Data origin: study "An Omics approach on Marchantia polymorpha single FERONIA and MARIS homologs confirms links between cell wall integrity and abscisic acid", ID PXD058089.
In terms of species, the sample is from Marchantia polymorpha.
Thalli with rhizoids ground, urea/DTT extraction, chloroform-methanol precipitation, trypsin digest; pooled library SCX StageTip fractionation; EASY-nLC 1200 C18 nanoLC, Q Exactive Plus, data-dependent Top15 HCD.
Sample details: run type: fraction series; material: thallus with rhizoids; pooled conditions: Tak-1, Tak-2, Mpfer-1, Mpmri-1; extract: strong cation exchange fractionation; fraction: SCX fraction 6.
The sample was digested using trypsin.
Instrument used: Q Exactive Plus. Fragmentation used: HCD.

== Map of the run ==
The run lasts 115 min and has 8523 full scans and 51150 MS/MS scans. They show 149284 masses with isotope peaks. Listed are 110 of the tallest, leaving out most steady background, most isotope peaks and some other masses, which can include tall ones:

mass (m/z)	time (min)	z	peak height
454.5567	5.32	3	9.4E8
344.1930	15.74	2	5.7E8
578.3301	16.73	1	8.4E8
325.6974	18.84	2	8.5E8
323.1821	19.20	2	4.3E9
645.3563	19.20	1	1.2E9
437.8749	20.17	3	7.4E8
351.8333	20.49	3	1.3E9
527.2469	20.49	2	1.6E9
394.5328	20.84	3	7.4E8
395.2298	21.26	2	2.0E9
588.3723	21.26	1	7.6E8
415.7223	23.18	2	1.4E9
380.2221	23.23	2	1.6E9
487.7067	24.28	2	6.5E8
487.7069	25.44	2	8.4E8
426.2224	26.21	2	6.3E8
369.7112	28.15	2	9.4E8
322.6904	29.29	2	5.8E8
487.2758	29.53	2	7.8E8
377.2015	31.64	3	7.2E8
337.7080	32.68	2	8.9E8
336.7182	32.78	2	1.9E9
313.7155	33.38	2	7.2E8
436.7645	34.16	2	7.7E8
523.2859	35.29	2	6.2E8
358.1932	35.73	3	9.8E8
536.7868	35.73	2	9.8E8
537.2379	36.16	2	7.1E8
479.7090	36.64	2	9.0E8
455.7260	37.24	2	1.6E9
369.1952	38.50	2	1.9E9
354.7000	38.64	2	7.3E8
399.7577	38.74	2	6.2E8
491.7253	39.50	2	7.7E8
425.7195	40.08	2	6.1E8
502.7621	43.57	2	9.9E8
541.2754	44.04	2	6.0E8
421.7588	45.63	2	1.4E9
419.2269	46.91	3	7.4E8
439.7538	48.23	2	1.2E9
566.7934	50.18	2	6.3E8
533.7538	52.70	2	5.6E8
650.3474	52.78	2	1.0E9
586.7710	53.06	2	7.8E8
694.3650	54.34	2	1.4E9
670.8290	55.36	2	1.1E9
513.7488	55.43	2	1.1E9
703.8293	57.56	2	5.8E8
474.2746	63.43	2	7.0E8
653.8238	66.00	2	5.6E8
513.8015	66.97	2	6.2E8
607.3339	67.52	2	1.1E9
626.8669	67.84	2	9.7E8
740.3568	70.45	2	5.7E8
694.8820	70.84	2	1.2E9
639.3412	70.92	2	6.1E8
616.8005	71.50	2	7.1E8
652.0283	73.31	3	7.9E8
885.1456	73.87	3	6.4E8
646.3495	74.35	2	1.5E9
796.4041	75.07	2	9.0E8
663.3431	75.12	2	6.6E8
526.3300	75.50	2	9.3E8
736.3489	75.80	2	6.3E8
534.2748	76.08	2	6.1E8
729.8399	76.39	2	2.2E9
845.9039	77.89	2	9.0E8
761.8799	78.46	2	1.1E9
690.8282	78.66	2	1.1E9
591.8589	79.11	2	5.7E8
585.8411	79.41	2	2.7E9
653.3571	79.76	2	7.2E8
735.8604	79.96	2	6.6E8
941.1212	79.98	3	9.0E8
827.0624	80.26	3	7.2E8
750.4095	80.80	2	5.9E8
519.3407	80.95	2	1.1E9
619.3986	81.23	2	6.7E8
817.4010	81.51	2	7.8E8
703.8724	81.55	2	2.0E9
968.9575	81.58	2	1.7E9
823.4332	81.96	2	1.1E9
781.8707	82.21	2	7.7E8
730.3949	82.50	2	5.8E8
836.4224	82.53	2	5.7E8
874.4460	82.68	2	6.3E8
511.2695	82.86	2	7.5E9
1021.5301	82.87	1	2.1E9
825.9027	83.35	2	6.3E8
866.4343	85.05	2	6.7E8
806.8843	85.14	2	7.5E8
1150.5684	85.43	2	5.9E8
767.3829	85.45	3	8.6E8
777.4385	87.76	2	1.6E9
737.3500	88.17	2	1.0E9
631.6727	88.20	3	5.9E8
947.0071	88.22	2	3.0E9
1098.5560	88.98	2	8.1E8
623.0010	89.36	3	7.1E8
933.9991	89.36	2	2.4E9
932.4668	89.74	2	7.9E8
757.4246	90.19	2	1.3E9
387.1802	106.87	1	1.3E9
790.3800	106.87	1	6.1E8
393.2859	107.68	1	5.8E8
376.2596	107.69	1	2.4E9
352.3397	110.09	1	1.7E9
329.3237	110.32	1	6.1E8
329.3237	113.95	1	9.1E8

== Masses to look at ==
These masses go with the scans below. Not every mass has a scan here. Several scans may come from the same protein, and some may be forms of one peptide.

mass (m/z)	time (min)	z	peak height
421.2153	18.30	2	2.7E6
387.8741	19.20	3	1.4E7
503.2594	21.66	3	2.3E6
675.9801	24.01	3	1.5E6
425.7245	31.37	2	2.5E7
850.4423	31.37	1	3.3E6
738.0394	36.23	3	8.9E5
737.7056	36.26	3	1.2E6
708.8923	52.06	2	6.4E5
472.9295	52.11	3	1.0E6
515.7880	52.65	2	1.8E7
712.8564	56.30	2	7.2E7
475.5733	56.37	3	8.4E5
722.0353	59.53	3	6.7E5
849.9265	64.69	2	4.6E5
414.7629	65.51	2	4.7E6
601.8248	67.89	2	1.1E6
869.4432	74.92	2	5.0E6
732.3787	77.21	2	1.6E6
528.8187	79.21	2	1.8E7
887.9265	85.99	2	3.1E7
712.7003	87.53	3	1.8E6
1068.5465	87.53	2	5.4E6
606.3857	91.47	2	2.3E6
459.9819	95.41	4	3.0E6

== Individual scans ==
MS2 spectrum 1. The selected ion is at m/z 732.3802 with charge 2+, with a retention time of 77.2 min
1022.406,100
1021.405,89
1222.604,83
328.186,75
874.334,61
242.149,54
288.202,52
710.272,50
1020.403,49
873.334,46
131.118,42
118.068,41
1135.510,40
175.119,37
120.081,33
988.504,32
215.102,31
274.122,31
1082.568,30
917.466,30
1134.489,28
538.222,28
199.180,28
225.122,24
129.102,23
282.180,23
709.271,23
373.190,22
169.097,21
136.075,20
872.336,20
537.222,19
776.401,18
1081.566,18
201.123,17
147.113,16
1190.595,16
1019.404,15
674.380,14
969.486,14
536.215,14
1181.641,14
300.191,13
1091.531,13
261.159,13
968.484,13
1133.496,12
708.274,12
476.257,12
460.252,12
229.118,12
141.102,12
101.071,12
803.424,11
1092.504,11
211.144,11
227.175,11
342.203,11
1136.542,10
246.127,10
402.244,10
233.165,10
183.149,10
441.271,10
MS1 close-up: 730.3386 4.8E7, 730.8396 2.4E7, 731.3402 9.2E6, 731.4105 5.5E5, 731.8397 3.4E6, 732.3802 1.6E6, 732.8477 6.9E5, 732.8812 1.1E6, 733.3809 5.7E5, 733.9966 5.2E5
Peak annotations:
m/z 175.119: y1
m/z 288.202: y2
m/z 460.252: y4
m/z 674.380: y6
m/z 803.424: y7
m/z 917.466: y8
m/z 988.504: y9
m/z 1222.604: y11
m/z 242.149: b2
m/z 225.122: b2-NH3
m/z 101.071: Q immonium
m/z 120.081: F immonium
Best match: LQSFANETLGDLR [high]
Source protein: Anaphase-promoting complex subunit 2 (MARPO_0122s0055, A0A2R6W9V7)

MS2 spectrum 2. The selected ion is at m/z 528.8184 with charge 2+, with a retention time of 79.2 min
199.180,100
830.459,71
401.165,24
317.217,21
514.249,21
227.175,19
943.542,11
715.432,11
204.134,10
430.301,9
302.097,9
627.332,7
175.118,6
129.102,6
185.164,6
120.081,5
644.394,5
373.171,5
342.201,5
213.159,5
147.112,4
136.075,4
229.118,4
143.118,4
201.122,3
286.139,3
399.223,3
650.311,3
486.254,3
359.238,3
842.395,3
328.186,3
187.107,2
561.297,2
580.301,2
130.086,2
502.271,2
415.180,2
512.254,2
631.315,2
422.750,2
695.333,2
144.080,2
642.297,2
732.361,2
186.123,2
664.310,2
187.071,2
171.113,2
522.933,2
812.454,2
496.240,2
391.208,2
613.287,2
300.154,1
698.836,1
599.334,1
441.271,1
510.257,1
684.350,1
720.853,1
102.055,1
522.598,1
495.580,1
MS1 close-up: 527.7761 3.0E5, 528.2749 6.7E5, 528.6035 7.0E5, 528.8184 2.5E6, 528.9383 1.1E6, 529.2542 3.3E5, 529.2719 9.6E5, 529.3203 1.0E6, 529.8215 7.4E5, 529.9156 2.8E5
Peak annotations:
m/z 147.112: y1
m/z 204.134: y2
m/z 317.217: y3
m/z 430.301: y4
m/z 644.394: y6
m/z 715.432: y7
m/z 830.459: y8
m/z 943.542: y9
m/z 227.175: b2
m/z 342.201: b3
m/z 627.332: b6
m/z 129.102: y1-H2O
m/z 130.086: y1-NH3
m/z 186.123: y2-H2O
m/z 187.107: y2-NH3
m/z 812.454: y8-H2O
m/z 510.257: b5-H2O
m/z 199.180: a2
m/z 599.334: a6
m/z 143.118: internal-LG-CO
m/z 171.113: internal-LG
m/z 185.164: internal-VI-CO
m/z 187.071: internal-DA
m/z 201.122: internal-ID-CO
m/z 213.159: internal-VI
m/z 229.118: internal-ID
m/z 286.139: internal-ADV
m/z 300.154: internal-IDA
m/z 302.097: internal-DAD
m/z 328.186: internal-DVI
m/z 399.223: internal-ADVI
m/z 401.165: internal-DADV
m/z 415.180: internal-IDAD
m/z 441.271: internal-DVIL
Best match: LIDADVILGK [high]
Source protein: Dolichyl-diphosphooligosaccharide--protein glycosyltransferase 48 kDa subunit (Mp_1g00830, A0AAF6AK28)

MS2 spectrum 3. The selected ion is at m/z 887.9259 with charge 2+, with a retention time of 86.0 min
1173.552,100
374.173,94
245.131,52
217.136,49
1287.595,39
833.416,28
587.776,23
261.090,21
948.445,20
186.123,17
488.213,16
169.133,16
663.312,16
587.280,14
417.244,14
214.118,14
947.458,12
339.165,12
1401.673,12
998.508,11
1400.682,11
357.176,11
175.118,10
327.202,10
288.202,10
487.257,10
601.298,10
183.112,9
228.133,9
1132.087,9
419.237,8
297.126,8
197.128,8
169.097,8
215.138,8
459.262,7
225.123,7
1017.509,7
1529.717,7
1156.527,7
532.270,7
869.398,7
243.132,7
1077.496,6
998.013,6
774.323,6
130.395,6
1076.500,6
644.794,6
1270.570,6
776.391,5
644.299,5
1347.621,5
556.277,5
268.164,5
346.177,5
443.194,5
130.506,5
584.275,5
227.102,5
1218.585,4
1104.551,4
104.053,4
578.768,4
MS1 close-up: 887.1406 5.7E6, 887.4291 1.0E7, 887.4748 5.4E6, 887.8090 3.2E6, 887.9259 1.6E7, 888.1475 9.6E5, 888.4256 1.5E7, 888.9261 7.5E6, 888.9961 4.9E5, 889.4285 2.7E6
Peak annotations:
m/z 175.118: y1
m/z 288.202: y2
m/z 417.244: y3
m/z 532.270: y4
m/z 663.312: y5
m/z 776.391: y6
m/z 833.416: y7
m/z 947.458: y8
m/z 1076.500: y9
m/z 1173.552: y10
m/z 587.280: y10²⁺
m/z 1287.595: y11
m/z 644.299: y11²⁺
m/z 1400.682: y12
m/z 1529.717: y13
m/z 245.131: b2
m/z 374.173: b3
m/z 487.257: b4
m/z 601.298: b5
m/z 1156.527: y10-NH3
m/z 578.768: y10-NH3²⁺
m/z 1270.570: y11-NH3
m/z 584.275: b5-NH3
m/z 217.136: a2
m/z 346.177: a3
m/z 459.262: a4
m/z 215.138: internal-EI-CO
m/z 225.123: internal-EI-H2O
m/z 227.102: internal-PE
m/z 228.133: internal-IN
m/z 243.132: internal-EI
m/z 261.090: internal-ME
m/z 339.165: internal-EIN-H2O
m/z 357.176: internal-EIN
m/z 488.213: internal-MEIN
m/z 104.053: M immonium
m/z 587.776: y10²⁺ iso1
m/z 644.794: y11²⁺ iso1
m/z 1077.496: y9 iso1
Best match: IMEINPENGIMDELR with an M+1 precursor [fairly high]
Source protein: Histidine kinase/HSP90-like ATPase domain-containing protein (AXG93_523s1080, A0A176VW23)

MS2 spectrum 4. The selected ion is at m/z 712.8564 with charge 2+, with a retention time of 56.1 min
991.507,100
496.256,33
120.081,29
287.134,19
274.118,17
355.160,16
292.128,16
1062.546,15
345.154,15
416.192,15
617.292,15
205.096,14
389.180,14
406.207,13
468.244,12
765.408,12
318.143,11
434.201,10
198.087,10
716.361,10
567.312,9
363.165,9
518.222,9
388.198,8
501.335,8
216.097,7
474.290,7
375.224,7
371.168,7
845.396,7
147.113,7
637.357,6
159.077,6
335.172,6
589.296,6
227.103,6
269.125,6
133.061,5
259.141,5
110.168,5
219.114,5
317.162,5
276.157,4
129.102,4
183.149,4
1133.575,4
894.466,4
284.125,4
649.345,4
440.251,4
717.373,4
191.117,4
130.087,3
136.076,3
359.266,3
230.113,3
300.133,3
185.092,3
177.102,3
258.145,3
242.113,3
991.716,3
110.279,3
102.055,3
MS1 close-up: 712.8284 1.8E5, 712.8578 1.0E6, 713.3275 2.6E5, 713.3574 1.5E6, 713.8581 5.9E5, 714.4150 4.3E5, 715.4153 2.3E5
Peak annotations:
m/z 147.113: y1
m/z 276.157: y2
m/z 375.224: y3
m/z 474.290: y4
m/z 637.357: y5
m/z 765.408: y7
m/z 894.466: y8
m/z 991.507: y9
m/z 496.256: y9²⁺
m/z 1062.546: y10
m/z 1133.575: y11
m/z 205.096: b2
m/z 292.128: b3
m/z 363.165: b4
m/z 434.201: b5
m/z 129.102: y1-H2O
m/z 130.087: y1-NH3
m/z 258.145: y2-H2O
m/z 274.118: b3-H2O
m/z 345.154: b4-H2O
m/z 416.192: b5-H2O
m/z 177.102: a2
m/z 335.172: a4
m/z 406.207: a5
m/z 159.077: internal-SA
m/z 198.087: internal-GSA-H2O
m/z 216.097: internal-GSA
m/z 227.103: internal-PE
m/z 230.113: internal-SAA
m/z 284.125: internal-PEG
m/z 287.134: internal-GSAA
m/z 355.160: internal-APEG
m/z 518.222: internal-PEGAY
m/z 617.292: internal-PEGAYV
m/z 102.055: E immonium
m/z 120.081: F immonium
m/z 136.076: Y immonium
Best match: FGSAAPEGAYVVEK [high]
Source protein: Bet v I/Major latex protein domain-containing protein (AXG93_1847s1210, A0A176VFM2)

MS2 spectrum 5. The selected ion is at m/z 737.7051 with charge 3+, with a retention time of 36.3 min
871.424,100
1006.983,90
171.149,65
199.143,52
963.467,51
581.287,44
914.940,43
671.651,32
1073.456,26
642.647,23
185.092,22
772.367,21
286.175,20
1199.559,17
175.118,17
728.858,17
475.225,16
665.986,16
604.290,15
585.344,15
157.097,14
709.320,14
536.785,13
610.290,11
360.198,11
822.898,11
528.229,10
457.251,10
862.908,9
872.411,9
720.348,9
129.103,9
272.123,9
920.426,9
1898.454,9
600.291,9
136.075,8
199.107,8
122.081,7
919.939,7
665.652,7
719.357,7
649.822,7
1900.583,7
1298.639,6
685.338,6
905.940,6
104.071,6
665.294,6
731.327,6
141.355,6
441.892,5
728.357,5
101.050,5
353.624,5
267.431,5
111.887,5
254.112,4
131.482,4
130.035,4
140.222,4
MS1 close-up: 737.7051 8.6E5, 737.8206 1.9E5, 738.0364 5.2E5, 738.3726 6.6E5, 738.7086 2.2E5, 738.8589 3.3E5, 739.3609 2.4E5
Peak annotations:
m/z 175.118: y1
m/z 457.251: y4
m/z 585.344: y5
m/z 600.291: y11²⁺
m/z 1298.639: y12
m/z 649.822: y12²⁺
m/z 685.338: y13²⁺
m/z 728.858: y14²⁺
m/z 772.367: y15²⁺
m/z 822.898: y16²⁺
m/z 871.424: y17²⁺
m/z 914.940: y18²⁺
m/z 963.467: y19²⁺
m/z 642.647: y19³⁺
m/z 1006.983: y20²⁺
m/z 199.143: b2
m/z 286.175: b3
m/z 720.348: y14-NH3²⁺
m/z 862.908: y17-NH3²⁺
m/z 905.940: y18-H2O²⁺
m/z 171.149: a2
m/z 129.103: internal-VG-CO
m/z 157.097: internal-VG
m/z 185.092: internal-SP
m/z 199.107: internal-PT
m/z 254.112: internal-SPS-H2O
m/z 272.123: internal-SPS
Best match: VVSPSPTSSAVGGQEQDKGPQR [high]
Source protein: Auxin response factor (AXG93_1962s1260, A0A176WDW1)

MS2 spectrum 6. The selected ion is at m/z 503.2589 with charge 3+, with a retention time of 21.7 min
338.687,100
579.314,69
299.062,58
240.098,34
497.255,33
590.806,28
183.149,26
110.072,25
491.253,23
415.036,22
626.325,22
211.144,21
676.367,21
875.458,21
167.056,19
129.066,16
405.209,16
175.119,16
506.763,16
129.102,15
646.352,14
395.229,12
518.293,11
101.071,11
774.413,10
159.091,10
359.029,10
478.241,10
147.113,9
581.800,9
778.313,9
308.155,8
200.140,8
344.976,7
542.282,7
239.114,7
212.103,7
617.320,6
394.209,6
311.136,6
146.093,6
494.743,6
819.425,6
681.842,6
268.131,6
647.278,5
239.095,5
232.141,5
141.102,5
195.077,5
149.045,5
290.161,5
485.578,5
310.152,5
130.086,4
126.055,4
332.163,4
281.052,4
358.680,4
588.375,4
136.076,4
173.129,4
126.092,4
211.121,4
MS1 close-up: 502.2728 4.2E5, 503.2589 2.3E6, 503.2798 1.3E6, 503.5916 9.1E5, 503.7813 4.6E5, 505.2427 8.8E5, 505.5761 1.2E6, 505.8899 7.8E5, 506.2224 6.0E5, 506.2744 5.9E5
Peak annotations:
m/z 175.119: y1
m/z 405.209: y3
m/z 518.293: y4
m/z 646.352: y5
m/z 774.413: y6
m/z 875.458: y7
m/z 506.763: y8²⁺
m/z 542.282: y9²⁺
m/z 590.806: y10²⁺
m/z 394.209: y10³⁺
m/z 626.325: y11²⁺
m/z 581.800: y10-H2O²⁺
m/z 617.320: y11-H2O²⁺
m/z 681.842: y12-NH3²⁺
m/z 239.114: b2-H2O
m/z 240.098: b2-NH3
m/z 310.152: b3-H2O
m/z 311.136: b3-NH3
m/z 478.241: b5-H2O
m/z 308.155: b6-H2O²⁺
m/z 358.680: b7-H2O²⁺
m/z 101.071: a1
m/z 497.255: prec-H2O³⁺
m/z 110.072: H immonium
Best match: QQAPAHTQQLTER [high]
Source protein: Uncharacterized protein (AXG93_374s1170, A0A176WHS5)

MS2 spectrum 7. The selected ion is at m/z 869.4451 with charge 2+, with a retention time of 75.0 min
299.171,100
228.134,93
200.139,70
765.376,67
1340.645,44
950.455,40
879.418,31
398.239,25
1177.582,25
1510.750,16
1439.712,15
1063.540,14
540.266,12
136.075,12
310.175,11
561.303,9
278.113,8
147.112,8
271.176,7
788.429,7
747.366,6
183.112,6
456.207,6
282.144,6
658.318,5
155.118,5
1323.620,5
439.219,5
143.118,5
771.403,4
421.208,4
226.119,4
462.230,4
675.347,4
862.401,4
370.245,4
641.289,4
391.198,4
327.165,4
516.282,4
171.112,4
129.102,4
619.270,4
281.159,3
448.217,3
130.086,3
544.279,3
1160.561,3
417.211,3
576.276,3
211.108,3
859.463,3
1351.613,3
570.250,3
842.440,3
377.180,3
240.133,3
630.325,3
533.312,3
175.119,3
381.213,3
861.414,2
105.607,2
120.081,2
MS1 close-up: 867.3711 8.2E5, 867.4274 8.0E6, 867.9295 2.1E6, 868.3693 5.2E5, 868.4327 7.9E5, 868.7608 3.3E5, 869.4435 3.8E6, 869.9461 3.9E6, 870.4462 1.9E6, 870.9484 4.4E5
Peak annotations:
m/z 147.112: y1
m/z 310.175: y2
m/z 439.219: y3
m/z 540.266: y4
m/z 765.376: y6
m/z 879.418: y7
m/z 950.455: y8
m/z 1063.540: y9
m/z 1177.582: y10
m/z 1340.645: y11
m/z 1439.712: y12
m/z 1510.750: y13
m/z 228.134: b2
m/z 299.171: b3
m/z 398.239: b4
m/z 561.303: b5
m/z 675.347: b6
m/z 788.429: b7
m/z 859.463: b8
m/z 129.102: y1-H2O
m/z 130.086: y1-NH3
m/z 421.208: y3-H2O
m/z 747.366: y6-H2O
m/z 861.414: y7-H2O
m/z 862.401: y7-NH3
m/z 1160.561: y10-NH3
m/z 1323.620: y11-NH3
m/z 211.108: b2-NH3
m/z 281.159: b3-H2O
m/z 282.144: b3-NH3
m/z 381.213: b4-NH3
m/z 544.279: b5-NH3
m/z 658.318: b6-NH3
m/z 771.403: b7-NH3
m/z 842.440: b8-NH3
m/z 200.139: a2
m/z 271.176: a3
m/z 370.245: a4
m/z 143.118: internal-AV-CO
m/z 171.112: internal-AV
m/z 226.119: internal-PQ
m/z 278.113: internal-YN
m/z 327.165: internal-PQT
m/z 377.180: internal-VYN
m/z 391.198: internal-YNL
m/z 448.217: internal-AVYN
m/z 456.207: internal-PQTE
m/z 619.270: internal-PQTEY
m/z 136.075: Y immonium
Best match: NIAVYNLANPQTEYK [high]
Source protein: Uncharacterized protein (AXG93_374s1170, A0A176WHS5)

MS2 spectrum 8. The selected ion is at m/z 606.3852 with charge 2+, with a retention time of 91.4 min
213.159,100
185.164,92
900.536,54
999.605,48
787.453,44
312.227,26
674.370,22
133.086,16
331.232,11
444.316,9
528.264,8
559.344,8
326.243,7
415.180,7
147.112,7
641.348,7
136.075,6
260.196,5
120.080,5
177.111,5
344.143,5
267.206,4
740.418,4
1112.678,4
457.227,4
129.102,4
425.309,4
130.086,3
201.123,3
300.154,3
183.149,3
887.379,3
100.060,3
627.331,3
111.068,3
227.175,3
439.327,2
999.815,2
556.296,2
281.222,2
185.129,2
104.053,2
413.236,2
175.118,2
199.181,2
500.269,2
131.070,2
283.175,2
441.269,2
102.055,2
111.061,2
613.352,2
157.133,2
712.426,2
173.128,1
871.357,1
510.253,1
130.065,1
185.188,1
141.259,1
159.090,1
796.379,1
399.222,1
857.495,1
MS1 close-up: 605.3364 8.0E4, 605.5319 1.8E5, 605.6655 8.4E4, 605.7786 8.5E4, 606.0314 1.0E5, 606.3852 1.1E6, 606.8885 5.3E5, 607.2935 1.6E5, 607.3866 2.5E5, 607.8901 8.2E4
Peak annotations:
m/z 147.112: y1
m/z 260.196: y2
m/z 331.232: y3
m/z 444.316: y4
m/z 559.344: y5
m/z 674.370: y6
m/z 787.453: y7
m/z 900.536: y8
m/z 999.605: y9
m/z 1112.678: y10
m/z 213.159: b2
m/z 312.227: b3
m/z 425.309: b4
m/z 129.102: y1-H2O
m/z 130.086: y1-NH3
m/z 185.164: a2
m/z 157.133: internal-LA-CO
m/z 185.129: internal-LA
m/z 199.181: internal-LL-CO
m/z 227.175: internal-LL
m/z 300.154: internal-DLA
m/z 326.243: internal-LVL
m/z 344.143: internal-LDD
m/z 413.236: internal-DLAL
m/z 415.180: internal-DDLA
m/z 439.327: internal-LVLL
m/z 441.269: internal-VLLD
m/z 457.227: internal-LLDD
Best match: VLVLLDDLALK [high]
Source protein: Dolichyl-diphosphooligosaccharide--protein glycosyltransferase 48 kDa subunit (Mp_1g00830, A0AAF6AK28)

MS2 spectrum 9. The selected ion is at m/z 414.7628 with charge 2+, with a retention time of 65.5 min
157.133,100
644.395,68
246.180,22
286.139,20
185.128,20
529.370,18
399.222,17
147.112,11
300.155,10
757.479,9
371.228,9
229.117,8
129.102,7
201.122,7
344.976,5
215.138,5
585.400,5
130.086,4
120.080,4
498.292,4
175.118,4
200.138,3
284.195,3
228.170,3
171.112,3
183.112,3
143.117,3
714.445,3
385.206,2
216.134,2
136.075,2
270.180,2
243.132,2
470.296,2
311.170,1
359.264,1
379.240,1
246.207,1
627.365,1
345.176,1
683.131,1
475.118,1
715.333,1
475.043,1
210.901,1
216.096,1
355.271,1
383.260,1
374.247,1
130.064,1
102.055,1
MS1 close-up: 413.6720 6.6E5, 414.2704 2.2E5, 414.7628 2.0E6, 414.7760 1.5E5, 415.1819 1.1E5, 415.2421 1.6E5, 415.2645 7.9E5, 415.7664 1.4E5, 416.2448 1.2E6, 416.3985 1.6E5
Peak annotations:
m/z 147.112: y1
m/z 529.370: y5
m/z 644.395: y6
m/z 757.479: y7
m/z 379.240: y7²⁺
m/z 185.128: b2
m/z 300.155: b3
m/z 399.222: b4
m/z 498.292: b5
m/z 129.102: y1-H2O
m/z 130.086: y1-NH3
m/z 200.138: y2-H2O
m/z 201.122: y2-NH3
m/z 627.365: y6-NH3
m/z 157.133: a2
m/z 371.228: a4
m/z 470.296: a5
m/z 229.117: internal-LD
m/z 284.195: internal-VIA
Best match: ALDVVIAK [fairly high]
Source protein: Uncharacterized protein (AXG93_2953s1070, A0A176WNX4)

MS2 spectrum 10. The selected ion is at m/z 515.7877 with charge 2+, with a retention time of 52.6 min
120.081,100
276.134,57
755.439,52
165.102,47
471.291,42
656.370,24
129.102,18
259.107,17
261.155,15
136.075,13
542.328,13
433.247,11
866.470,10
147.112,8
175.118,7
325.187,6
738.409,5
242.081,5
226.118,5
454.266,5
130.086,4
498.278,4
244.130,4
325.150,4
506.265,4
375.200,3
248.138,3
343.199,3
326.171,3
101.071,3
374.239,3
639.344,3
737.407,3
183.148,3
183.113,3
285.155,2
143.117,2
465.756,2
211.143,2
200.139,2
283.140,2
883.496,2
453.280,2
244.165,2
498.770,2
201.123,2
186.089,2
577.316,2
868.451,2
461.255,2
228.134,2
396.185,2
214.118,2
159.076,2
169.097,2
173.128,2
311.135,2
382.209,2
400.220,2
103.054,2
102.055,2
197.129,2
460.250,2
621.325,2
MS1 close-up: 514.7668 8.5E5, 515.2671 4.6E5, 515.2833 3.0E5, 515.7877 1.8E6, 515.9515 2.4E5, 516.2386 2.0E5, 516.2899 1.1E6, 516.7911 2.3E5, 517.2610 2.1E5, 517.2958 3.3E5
Peak annotations:
m/z 147.112: y1
m/z 261.155: y2
m/z 374.239: y3
m/z 471.291: y4
m/z 542.328: y5
m/z 656.370: y6
m/z 755.439: y7
m/z 883.496: y8
m/z 276.134: b2
m/z 375.200: b3
m/z 129.102: y1-H2O
m/z 130.086: y1-NH3
m/z 244.130: y2-NH3
m/z 453.280: y4-H2O
m/z 454.266: y4-NH3
m/z 639.344: y6-NH3
m/z 738.409: y7-NH3
m/z 866.470: y8-NH3
m/z 259.107: b2-NH3
m/z 248.138: a2
m/z 169.097: internal-AP
m/z 183.148: internal-PL-CO
m/z 200.139: internal-QV-CO
m/z 211.143: internal-PL
m/z 214.118: internal-VN
m/z 228.134: internal-QV
m/z 283.140: internal-NAP
m/z 285.155: internal-VNA
m/z 325.187: internal-PLN
m/z 382.209: internal-VNAP
m/z 101.071: Q immonium
m/z 120.081: F immonium
Best match: FQVNAPLNK [high]
Source protein: NADH:flavin oxidoreductase/NADH oxidase N-terminal domain-containing protein (AXG93_4123s1130, A0A176WJK5)

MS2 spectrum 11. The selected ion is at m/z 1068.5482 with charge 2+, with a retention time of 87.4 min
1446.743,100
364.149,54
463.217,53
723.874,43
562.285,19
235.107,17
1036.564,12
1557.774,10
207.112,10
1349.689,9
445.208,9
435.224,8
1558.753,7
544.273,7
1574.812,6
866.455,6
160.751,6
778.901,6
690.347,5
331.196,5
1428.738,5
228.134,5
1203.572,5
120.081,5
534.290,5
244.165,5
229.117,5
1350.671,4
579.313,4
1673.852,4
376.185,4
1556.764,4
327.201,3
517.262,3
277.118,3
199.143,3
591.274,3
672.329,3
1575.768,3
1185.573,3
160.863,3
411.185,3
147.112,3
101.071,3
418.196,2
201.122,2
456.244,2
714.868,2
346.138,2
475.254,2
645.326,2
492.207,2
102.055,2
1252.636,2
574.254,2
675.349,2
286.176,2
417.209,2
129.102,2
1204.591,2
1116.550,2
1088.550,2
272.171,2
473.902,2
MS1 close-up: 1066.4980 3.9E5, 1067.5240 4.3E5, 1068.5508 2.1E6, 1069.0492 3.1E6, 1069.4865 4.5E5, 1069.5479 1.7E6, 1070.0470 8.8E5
Peak annotations:
m/z 147.112: y1
m/z 244.165: y2
m/z 331.196: y3
m/z 579.313: y5
m/z 866.455: y8
m/z 1036.564: y10
m/z 1252.636: y12
m/z 1349.689: y13
m/z 675.349: y13²⁺
m/z 1446.743: y14
m/z 723.874: y14²⁺
m/z 1574.812: y15
m/z 235.107: b2
m/z 364.149: b3
m/z 463.217: b4
m/z 562.285: b5
m/z 690.347: b6
m/z 1557.774: b15
m/z 129.102: y1-H2O
m/z 1428.738: y14-H2O
m/z 714.868: y14-H2O²⁺
m/z 778.901: y15-H2O²⁺
m/z 346.138: b3-H2O
m/z 445.208: b4-H2O
m/z 544.273: b5-H2O
m/z 672.329: b6-H2O
m/z 207.112: a2
m/z 435.224: a4
m/z 534.290: a5
m/z 199.143: internal-VV
m/z 201.122: internal-IS
m/z 228.134: internal-VQ
m/z 229.117: internal-EV
m/z 277.118: internal-FE
m/z 327.201: internal-VVQ
m/z 376.185: internal-FEV
m/z 411.185: internal-PPTD
m/z 456.244: internal-EVVQ
m/z 475.254: internal-FEVV
m/z 101.071: Q immonium
m/z 102.055: E immonium
m/z 120.081: F immonium
Best match: SFEVVQPPTDGISSLTFSPK [high]
Source protein: Uncharacterized protein (AXG93_374s1170, A0A176WHS5)

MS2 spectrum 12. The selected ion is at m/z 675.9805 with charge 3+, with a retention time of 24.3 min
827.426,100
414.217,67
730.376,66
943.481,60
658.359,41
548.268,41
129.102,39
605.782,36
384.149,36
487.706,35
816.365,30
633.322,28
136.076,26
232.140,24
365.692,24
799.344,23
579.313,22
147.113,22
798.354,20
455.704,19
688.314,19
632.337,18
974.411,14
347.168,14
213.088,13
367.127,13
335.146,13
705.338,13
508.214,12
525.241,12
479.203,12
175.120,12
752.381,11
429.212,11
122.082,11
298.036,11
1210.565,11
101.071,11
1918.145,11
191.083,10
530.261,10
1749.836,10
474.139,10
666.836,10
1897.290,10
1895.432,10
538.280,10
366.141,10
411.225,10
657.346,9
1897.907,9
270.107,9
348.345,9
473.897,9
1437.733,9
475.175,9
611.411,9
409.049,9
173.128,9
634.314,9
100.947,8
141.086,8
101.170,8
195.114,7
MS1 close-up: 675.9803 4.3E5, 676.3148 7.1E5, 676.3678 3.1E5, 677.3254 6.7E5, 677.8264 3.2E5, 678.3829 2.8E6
Peak annotations:
m/z 147.113: y1
m/z 633.322: y6
m/z 730.376: y7
m/z 365.692: y7²⁺
m/z 827.426: y8
m/z 414.217: y8²⁺
m/z 1210.565: y12
m/z 605.782: y12²⁺
m/z 525.241: b5
m/z 688.314: b6
m/z 816.365: b7
m/z 129.102: y1-H2O
m/z 335.146: b3-H2O
m/z 508.214: b5-NH3
m/z 798.354: b7-H2O
m/z 799.344: b7-NH3
m/z 101.071: a1
m/z 195.114: internal-PP
m/z 213.088: internal-PN(+0.98)
m/z 270.107: internal-PN(+0.98)G
m/z 384.149: internal-PN(+0.98)GN
m/z 136.076: Y immonium
Best match: QSHTAYQPN(+0.98)GNPPPSSTNK [medium]; else QSHTAYQPNGN(+0.98)PPPSSTNK [very low]
Source protein: NADH:flavin oxidoreductase/NADH oxidase N-terminal domain-containing protein (AXG93_4123s1130, A0A176WJK5)

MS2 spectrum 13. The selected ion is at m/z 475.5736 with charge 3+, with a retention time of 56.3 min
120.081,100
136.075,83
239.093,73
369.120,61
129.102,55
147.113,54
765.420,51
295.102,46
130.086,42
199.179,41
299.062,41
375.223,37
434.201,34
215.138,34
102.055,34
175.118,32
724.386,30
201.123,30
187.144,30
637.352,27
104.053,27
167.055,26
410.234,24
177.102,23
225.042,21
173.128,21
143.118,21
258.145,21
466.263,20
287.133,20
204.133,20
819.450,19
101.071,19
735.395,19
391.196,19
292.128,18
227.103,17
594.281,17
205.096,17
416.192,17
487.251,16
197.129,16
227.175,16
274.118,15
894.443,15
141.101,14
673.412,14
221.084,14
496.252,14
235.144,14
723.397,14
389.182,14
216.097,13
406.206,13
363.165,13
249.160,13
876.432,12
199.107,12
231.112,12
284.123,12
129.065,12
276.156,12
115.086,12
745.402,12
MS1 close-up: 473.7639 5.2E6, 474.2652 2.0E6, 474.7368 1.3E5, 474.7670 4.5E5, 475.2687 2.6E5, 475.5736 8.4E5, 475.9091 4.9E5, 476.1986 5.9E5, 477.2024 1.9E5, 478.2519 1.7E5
The same neutral mass as scan 4, in a different charge state and at about the same time. The peaks in common include scan 4's b4, b5, y1, y2, y3, y5, y7 and y9²⁺.
Peak annotations:
m/z 147.113: y1
m/z 276.156: y2
m/z 375.223: y3
m/z 637.352: y5
m/z 765.420: y7
m/z 894.443: y8
m/z 496.252: y9²⁺
m/z 205.096: b2
m/z 292.128: b3
m/z 363.165: b4
m/z 434.201: b5
m/z 129.102: y1-H2O
m/z 130.086: y1-NH3
m/z 258.145: y2-H2O
m/z 876.432: y8-H2O
m/z 487.251: y9-H2O²⁺
m/z 274.118: b3-H2O
m/z 416.192: b5-H2O
m/z 177.102: a2
m/z 406.206: a5
m/z 216.097: internal-GSA
m/z 284.123: internal-PEG
m/z 287.133: internal-GSAA
m/z 391.196: internal-GAYV
m/z 102.055: E immonium
m/z 120.081: F immonium
m/z 136.075: Y immonium
Best match: FGSAAPEGAYVVEK [high]
Source protein: Bet v I/Major latex protein domain-containing protein (AXG93_1847s1210, A0A176VFM2)

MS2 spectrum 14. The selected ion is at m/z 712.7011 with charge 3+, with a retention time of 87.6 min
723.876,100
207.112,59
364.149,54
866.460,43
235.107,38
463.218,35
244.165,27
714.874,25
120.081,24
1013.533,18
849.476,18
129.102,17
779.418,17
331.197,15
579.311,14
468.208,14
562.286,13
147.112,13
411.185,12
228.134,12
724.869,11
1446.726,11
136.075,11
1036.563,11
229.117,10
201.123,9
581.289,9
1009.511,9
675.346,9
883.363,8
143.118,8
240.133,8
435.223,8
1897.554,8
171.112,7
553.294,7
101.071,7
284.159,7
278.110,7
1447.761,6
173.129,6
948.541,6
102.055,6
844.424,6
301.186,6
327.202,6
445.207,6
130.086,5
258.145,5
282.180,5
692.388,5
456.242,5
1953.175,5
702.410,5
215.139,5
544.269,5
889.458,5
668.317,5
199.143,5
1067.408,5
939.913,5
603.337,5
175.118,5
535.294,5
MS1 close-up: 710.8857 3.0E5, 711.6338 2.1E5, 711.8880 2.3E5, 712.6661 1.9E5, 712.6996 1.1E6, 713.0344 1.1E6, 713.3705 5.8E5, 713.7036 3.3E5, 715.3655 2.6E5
The same neutral mass as scan 11, in a different charge state and at about the same time. Recurring here: scan 11's y2, y3, y5, y8, y10, y13²⁺, y14 and y14²⁺.
Peak annotations:
m/z 147.112: y1
m/z 244.165: y2
m/z 331.197: y3
m/z 579.311: y5
m/z 692.388: y6
m/z 779.418: y7
m/z 866.460: y8
m/z 1036.563: y10
m/z 675.346: y13²⁺
m/z 1446.726: y14
m/z 723.876: y14²⁺
m/z 235.107: b2
m/z 364.149: b3
m/z 463.218: b4
m/z 562.286: b5
m/z 129.102: y1-H2O
m/z 130.086: y1-NH3
m/z 714.874: y14-H2O²⁺
m/z 445.207: b4-H2O
m/z 544.269: b5-H2O
m/z 207.112: a2
m/z 435.223: a4
m/z 143.118: internal-GI-CO
m/z 171.112: internal-GI
m/z 173.129: internal-IS-CO
m/z 199.143: internal-VV
m/z 201.123: internal-IS
m/z 215.139: internal-LT
m/z 228.134: internal-VQ
m/z 229.117: internal-EV
m/z 240.133: internal-GIS-H2O
m/z 258.145: internal-GIS
m/z 327.202: internal-VVQ
m/z 411.185: internal-PPTD
m/z 456.242: internal-EVVQ
m/z 468.208: internal-PPTDG
m/z 581.289: internal-PPTDGI
m/z 101.071: Q immonium
m/z 102.055: E immonium
m/z 120.081: F immonium
Best match: SFEVVQPPTDGISSLTFSPK [high]
Source protein: Uncharacterized protein (AXG93_374s1170, A0A176WHS5)

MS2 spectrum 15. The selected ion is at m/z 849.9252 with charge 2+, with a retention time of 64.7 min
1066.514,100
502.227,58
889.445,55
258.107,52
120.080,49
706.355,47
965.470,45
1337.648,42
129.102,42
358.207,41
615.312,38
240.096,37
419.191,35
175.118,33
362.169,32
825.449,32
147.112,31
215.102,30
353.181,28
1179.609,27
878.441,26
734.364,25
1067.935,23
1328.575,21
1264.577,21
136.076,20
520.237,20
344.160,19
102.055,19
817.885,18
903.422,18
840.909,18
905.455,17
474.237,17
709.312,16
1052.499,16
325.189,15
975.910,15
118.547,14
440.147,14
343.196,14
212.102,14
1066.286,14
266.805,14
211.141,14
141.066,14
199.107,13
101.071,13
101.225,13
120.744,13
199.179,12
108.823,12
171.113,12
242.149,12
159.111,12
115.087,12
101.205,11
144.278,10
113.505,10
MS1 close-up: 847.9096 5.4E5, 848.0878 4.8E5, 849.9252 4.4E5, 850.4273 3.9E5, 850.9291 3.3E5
Peak annotations:
m/z 147.112: y1
m/z 358.207: y3
m/z 706.355: y6
m/z 878.441: y8
m/z 965.470: y9
m/z 1066.514: y10
m/z 1179.609: y11
m/z 1337.648: y13
m/z 215.102: b2
m/z 362.169: b3
m/z 419.191: b4
m/z 520.237: b5
m/z 734.364: b7
m/z 129.102: y1-H2O
m/z 474.237: y9-H2O²⁺
m/z 344.160: b3-H2O
m/z 502.227: b5-H2O
m/z 615.312: b6-H2O
m/z 840.909: prec-H2O²⁺
m/z 212.102: internal-NP
m/z 120.080: F immonium
Best match: (+42.01)-ATFGTITSTAPHNPNK [high]
Source protein: Uncharacterized protein (AXG93_374s1170, A0A176WHS5)

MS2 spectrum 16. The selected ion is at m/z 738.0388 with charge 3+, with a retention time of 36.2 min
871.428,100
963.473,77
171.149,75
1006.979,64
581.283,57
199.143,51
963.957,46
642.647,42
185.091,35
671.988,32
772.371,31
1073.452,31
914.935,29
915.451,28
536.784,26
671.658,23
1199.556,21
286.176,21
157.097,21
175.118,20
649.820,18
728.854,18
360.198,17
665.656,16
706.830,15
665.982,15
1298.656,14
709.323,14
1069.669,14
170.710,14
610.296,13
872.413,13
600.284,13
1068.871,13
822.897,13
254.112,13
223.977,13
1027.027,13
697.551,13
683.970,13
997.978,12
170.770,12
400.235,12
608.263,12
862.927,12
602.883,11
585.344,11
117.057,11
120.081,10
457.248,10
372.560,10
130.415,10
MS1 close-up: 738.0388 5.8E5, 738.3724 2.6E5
Peak annotations:
m/z 175.118: y1
m/z 400.235: y3
m/z 457.248: y4
m/z 585.344: y5
m/z 1199.556: y11
m/z 600.284: y11²⁺
m/z 1298.656: y12
m/z 649.820: y12²⁺
m/z 728.854: y14²⁺
m/z 772.371: y15²⁺
m/z 822.897: y16²⁺
m/z 871.428: y17²⁺
m/z 914.935: y18²⁺
m/z 963.473: y19²⁺
m/z 642.647: y19³⁺
m/z 1006.979: y20²⁺
m/z 671.658: y20³⁺
m/z 199.143: b2
m/z 286.176: b3
m/z 997.978: y20-H2O²⁺
m/z 171.149: a2
m/z 157.097: internal-VG
m/z 185.091: internal-SP
m/z 671.988: y20³⁺ iso1
Best match: VVSPSPTSSAVGGQEQDKGPQR with an M+1 precursor [high]
Source protein: Auxin response factor (AXG93_1962s1260, A0A176WDW1)

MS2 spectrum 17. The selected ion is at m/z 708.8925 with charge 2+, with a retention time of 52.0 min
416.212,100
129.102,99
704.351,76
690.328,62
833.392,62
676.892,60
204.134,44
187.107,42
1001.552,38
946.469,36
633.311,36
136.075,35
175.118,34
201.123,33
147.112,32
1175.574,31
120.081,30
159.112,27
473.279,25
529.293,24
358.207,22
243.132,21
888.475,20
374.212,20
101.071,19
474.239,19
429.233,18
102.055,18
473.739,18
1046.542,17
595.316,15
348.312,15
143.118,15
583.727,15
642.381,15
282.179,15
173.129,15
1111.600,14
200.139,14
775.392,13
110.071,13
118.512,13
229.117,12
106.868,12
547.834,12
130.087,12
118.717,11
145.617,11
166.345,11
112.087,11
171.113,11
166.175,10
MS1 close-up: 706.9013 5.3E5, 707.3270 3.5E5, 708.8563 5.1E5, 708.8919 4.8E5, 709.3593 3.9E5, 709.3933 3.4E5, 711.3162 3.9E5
Peak annotations:
m/z 147.112: y1
m/z 204.134: y2
m/z 416.212: y4
m/z 642.381: y6
m/z 1046.542: y10
m/z 1175.574: y11
m/z 529.293: b5
m/z 775.392: b7
m/z 888.475: b8
m/z 1001.552: b9
m/z 129.102: y1-H2O
m/z 130.087: y1-NH3
m/z 187.107: y2-NH3
m/z 102.055: E immonium
Best match: KIETGM(+15.99)VILPDGK [high]
Source protein: NADH:flavin oxidoreductase/NADH oxidase N-terminal domain-containing protein (AXG93_4123s1130, A0A176WJK5)

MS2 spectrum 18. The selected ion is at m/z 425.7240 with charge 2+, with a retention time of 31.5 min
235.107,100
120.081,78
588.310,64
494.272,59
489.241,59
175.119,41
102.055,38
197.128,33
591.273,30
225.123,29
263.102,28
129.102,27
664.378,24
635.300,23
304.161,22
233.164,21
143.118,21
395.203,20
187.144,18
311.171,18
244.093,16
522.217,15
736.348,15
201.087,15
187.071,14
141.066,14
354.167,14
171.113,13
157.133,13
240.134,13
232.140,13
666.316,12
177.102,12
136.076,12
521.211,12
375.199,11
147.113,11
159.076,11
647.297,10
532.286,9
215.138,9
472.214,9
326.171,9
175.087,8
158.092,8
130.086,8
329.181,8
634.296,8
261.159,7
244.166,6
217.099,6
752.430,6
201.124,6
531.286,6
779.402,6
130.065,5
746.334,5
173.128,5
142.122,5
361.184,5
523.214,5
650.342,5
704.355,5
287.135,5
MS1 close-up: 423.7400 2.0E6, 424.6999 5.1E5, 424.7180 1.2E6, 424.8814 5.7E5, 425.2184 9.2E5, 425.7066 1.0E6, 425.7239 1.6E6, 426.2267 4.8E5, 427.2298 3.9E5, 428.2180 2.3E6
Peak annotations:
m/z 175.119: y1
m/z 232.140: y2
m/z 395.203: y3
m/z 494.272: y4
m/z 664.378: y6
m/z 779.402: y7
m/z 187.071: b2
m/z 244.093: b3
m/z 158.092: y1-NH3
m/z 159.076: a2
m/z 136.076: Y immonium
Best match: ADGIVYGR [high]
Source protein: NADH:flavin oxidoreductase/NADH oxidase N-terminal domain-containing protein (AXG93_4123s1130, A0A176WJK5)

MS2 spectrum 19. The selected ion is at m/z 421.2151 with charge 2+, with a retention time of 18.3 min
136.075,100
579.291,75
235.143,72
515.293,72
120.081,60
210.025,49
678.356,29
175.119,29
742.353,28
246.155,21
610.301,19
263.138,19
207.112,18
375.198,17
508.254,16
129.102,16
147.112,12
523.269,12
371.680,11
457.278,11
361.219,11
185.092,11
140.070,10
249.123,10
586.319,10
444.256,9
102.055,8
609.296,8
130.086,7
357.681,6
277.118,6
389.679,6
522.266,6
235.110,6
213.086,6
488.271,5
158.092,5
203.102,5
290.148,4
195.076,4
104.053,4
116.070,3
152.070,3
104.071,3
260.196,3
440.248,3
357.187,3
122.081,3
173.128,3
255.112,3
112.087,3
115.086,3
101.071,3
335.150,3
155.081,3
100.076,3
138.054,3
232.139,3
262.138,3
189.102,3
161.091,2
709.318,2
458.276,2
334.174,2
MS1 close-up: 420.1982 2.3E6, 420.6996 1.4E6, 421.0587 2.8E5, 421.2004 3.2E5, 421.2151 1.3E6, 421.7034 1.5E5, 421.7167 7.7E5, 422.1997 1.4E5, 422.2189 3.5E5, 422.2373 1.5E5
Peak annotations:
m/z 175.119: y1
m/z 361.219: y3
m/z 508.254: y4
m/z 579.291: y5
m/z 290.148: y5²⁺
m/z 742.353: y6
m/z 371.680: y6²⁺
m/z 263.138: b2
m/z 334.174: b3
m/z 158.092: y1-NH3
m/z 444.256: y4-CH4SO
m/z 515.293: y5-CH4SO
m/z 678.356: y6-CH4SO
m/z 235.143: a2
m/z 207.112: internal-YA-CO
m/z 235.110: internal-YA
m/z 104.053: M immonium
m/z 112.087: R-NH3 immonium
m/z 136.075: Y immonium
Best match: VYAM(+15.99)SVR [high]
Source protein: Uncharacterized protein (AXG93_374s1170, A0A176WHS5)

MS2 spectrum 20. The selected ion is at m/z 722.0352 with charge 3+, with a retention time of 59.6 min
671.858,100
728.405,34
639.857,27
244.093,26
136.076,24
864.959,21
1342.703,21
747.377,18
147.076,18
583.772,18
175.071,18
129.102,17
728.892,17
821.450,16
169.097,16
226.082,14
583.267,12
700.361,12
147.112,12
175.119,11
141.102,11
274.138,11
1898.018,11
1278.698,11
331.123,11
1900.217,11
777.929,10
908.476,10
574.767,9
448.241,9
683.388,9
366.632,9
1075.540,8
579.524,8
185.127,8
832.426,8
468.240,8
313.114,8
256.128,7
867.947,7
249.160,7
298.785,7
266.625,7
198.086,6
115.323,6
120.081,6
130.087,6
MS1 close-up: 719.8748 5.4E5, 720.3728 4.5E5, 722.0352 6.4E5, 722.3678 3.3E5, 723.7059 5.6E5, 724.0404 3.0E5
Peak annotations:
m/z 175.119: y1
m/z 747.377: y7
m/z 1075.540: y10
m/z 1342.703: y13
m/z 671.858: y13²⁺
m/z 728.405: y14²⁺
m/z 777.929: y15²⁺
m/z 821.450: y16²⁺
m/z 864.959: y17²⁺
m/z 908.476: y18²⁺
m/z 175.071: b2
m/z 639.857: y13-CH4SO²⁺
m/z 244.093: b3-H2O
m/z 331.123: b4-H2O
m/z 700.361: b15-H2O²⁺
m/z 147.076: a2
m/z 141.102: internal-PA-CO
m/z 169.097: internal-PA
m/z 256.128: internal-SSV-H2O
m/z 274.138: internal-SSV
m/z 468.240: internal-PAVEA
Best match: SSSSSSSVLPAVEAKPM(+15.99)GTGLR [fairly high]
Source protein: Nudix hydrolase domain-containing protein (AXG93_1409s1090, A0A176WKJ2)

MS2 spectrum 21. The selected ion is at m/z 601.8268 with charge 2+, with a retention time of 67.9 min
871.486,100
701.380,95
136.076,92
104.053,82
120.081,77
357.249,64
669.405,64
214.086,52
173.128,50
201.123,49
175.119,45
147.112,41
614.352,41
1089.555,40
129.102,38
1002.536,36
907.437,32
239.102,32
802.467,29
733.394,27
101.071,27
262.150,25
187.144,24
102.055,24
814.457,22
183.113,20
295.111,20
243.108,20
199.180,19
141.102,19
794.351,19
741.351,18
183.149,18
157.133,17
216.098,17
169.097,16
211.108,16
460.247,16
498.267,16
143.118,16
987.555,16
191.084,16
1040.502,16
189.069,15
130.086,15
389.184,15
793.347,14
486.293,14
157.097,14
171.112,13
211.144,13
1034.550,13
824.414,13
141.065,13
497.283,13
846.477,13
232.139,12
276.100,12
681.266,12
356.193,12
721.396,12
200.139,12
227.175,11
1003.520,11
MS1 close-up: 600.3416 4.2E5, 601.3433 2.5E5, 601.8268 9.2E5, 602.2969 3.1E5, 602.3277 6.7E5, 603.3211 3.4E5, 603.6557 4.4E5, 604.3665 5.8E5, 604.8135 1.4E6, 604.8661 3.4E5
Peak annotations:
m/z 147.112: y1
m/z 357.249: y3
m/z 486.293: y4
m/z 614.352: y6
m/z 701.380: y7
m/z 814.457: y8
m/z 871.486: y9
m/z 1089.555: y11
m/z 201.123: b2
m/z 389.184: b4
m/z 129.102: y1-H2O
m/z 130.086: y1-NH3
m/z 183.113: b2-H2O
m/z 173.128: a2
m/z 216.098: internal-SGA
m/z 276.100: internal-SMG
m/z 102.055: E immonium
m/z 104.053: M immonium
Best match: LSMGLSGAEPIK [high]
Source protein: MBD domain-containing protein (AXG93_2253s1100, A0A176VS78)

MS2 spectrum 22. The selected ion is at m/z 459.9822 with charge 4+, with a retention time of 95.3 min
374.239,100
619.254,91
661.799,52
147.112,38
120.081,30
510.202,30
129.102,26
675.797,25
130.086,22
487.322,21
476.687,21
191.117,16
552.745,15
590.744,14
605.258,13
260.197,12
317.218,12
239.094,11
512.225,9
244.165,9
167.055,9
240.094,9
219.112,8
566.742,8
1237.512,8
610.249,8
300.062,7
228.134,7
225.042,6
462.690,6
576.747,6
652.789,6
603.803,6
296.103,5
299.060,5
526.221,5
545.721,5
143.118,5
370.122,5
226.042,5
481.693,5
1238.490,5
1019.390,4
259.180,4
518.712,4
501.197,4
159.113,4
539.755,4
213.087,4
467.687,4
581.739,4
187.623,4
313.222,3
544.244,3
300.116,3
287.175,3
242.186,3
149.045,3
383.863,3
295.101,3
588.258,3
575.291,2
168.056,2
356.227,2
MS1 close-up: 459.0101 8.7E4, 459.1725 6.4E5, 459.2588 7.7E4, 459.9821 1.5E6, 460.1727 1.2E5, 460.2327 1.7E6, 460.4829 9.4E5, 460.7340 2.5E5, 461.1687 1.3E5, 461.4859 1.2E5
Peak annotations:
m/z 147.112: y1
m/z 260.197: y2
m/z 374.239: y3
m/z 187.623: y3²⁺
m/z 487.322: y4
m/z 244.165: y4²⁺
m/z 605.258: b6
m/z 675.797: b12²⁺
m/z 129.102: y1-H2O
m/z 130.086: y1-NH3
m/z 242.186: y2-H2O
m/z 356.227: y3-H2O
Best match: GMESLSKNSTWELNIK [medium]
Source protein: Integrase catalytic domain-containing protein (AXG93_40s1190, A0A176WD89), if the peptide is right

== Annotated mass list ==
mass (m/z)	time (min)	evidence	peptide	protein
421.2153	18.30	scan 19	VYAM(+15.99)SVR	Uncharacterized protein (A0A176WHS5)
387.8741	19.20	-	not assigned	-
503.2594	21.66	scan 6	QQAPAHTQQLTER	Uncharacterized protein (A0A176WHS5)
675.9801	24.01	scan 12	QSHTAYQPN(+0.98)GNPPPSSTNK (uncertain)	NADH:flavin oxidoreductase/NADH oxidase N-terminal domain-containing protein (A0A176WJK5)
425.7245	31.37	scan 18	ADGIVYGR	NADH:flavin oxidoreductase/NADH oxidase N-terminal domain-containing protein (A0A176WJK5)
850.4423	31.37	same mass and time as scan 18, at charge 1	ADGIVYGR	NADH:flavin oxidoreductase/NADH oxidase N-terminal domain-containing protein (A0A176WJK5)
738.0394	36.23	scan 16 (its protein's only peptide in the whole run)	VVSPSPTSSAVGGQEQDKGPQR with an M+1 precursor	Auxin response factor (A0A176WDW1) (rests on one peptide)
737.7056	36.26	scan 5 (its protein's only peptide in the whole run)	VVSPSPTSSAVGGQEQDKGPQR	Auxin response factor (A0A176WDW1) (rests on one peptide)
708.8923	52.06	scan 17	KIETGM(+15.99)VILPDGK	NADH:flavin oxidoreductase/NADH oxidase N-terminal domain-containing protein (A0A176WJK5)
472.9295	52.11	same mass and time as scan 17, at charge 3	KIETGM(+15.99)VILPDGK	NADH:flavin oxidoreductase/NADH oxidase N-terminal domain-containing protein (A0A176WJK5)
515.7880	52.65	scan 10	FQVNAPLNK	NADH:flavin oxidoreductase/NADH oxidase N-terminal domain-containing protein (A0A176WJK5)
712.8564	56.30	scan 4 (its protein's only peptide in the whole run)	FGSAAPEGAYVVEK	Bet v I/Major latex protein domain-containing protein (A0A176VFM2) (rests on one peptide)
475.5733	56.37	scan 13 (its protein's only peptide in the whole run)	FGSAAPEGAYVVEK	Bet v I/Major latex protein domain-containing protein (A0A176VFM2) (rests on one peptide)
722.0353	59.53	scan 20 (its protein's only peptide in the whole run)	SSSSSSSVLPAVEAKPM(+15.99)GTGLR	Nudix hydrolase domain-containing protein (A0A176WKJ2) (rests on one peptide)
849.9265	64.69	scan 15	(+42.01)-ATFGTITSTAPHNPNK	Uncharacterized protein (A0A176WHS5)
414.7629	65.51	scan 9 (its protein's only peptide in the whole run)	ALDVVIAK	Uncharacterized protein (A0A176WNX4) (rests on one peptide)
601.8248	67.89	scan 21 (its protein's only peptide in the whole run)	LSMGLSGAEPIK	MBD domain-containing protein (A0A176VS78) (rests on one peptide)
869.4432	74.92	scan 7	NIAVYNLANPQTEYK	Uncharacterized protein (A0A176WHS5)
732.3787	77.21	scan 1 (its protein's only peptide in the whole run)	LQSFANETLGDLR	Anaphase-promoting complex subunit 2 (A0A2R6W9V7) (rests on one peptide)
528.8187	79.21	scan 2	LIDADVILGK	Dolichyl-diphosphooligosaccharide--protein glycosyltransferase 48 kDa subunit (A0AAF6AK28)
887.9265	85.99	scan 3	IMEINPENGIMDELR with an M+1 precursor	Histidine kinase/HSP90-like ATPase domain-containing protein (A0A176VW23)
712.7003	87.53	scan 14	SFEVVQPPTDGISSLTFSPK	Uncharacterized protein (A0A176WHS5)
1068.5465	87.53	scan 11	SFEVVQPPTDGISSLTFSPK	Uncharacterized protein (A0A176WHS5)
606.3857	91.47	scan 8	VLVLLDDLALK	Dolichyl-diphosphooligosaccharide--protein glycosyltransferase 48 kDa subunit (A0AAF6AK28)
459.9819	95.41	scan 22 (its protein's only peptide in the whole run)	GMESLSKNSTWELNIK (uncertain)	Integrase catalytic domain-containing protein (A0A176WD89), if the peptide is right (rests on one peptide)

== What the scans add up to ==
- Scans 2 and 8: 2 peptides of Dolichyl-diphosphooligosaccharide--protein glycosyltransferase 48 kDa subunit (Mp_1g00830, A0AAF6AK28). These scans cover residues 34-44 and 167-176 of its 437 residues.
- Scans 6, 7, 11, 14, 15 and 19: 5 peptides of Uncharacterized protein (AXG93_374s1170, A0A176WHS5). These scans cover residues 2-37, 143-162 and 174-188 of its 347 residues.
- Scans 10, 12, 17 and 18: 4 peptides of NADH:flavin oxidoreductase/NADH oxidase N-terminal domain-containing protein (AXG93_4123s1130, A0A176WJK5). These scans cover residues 121-152, 330-337 and 349-357 of its 383 residues.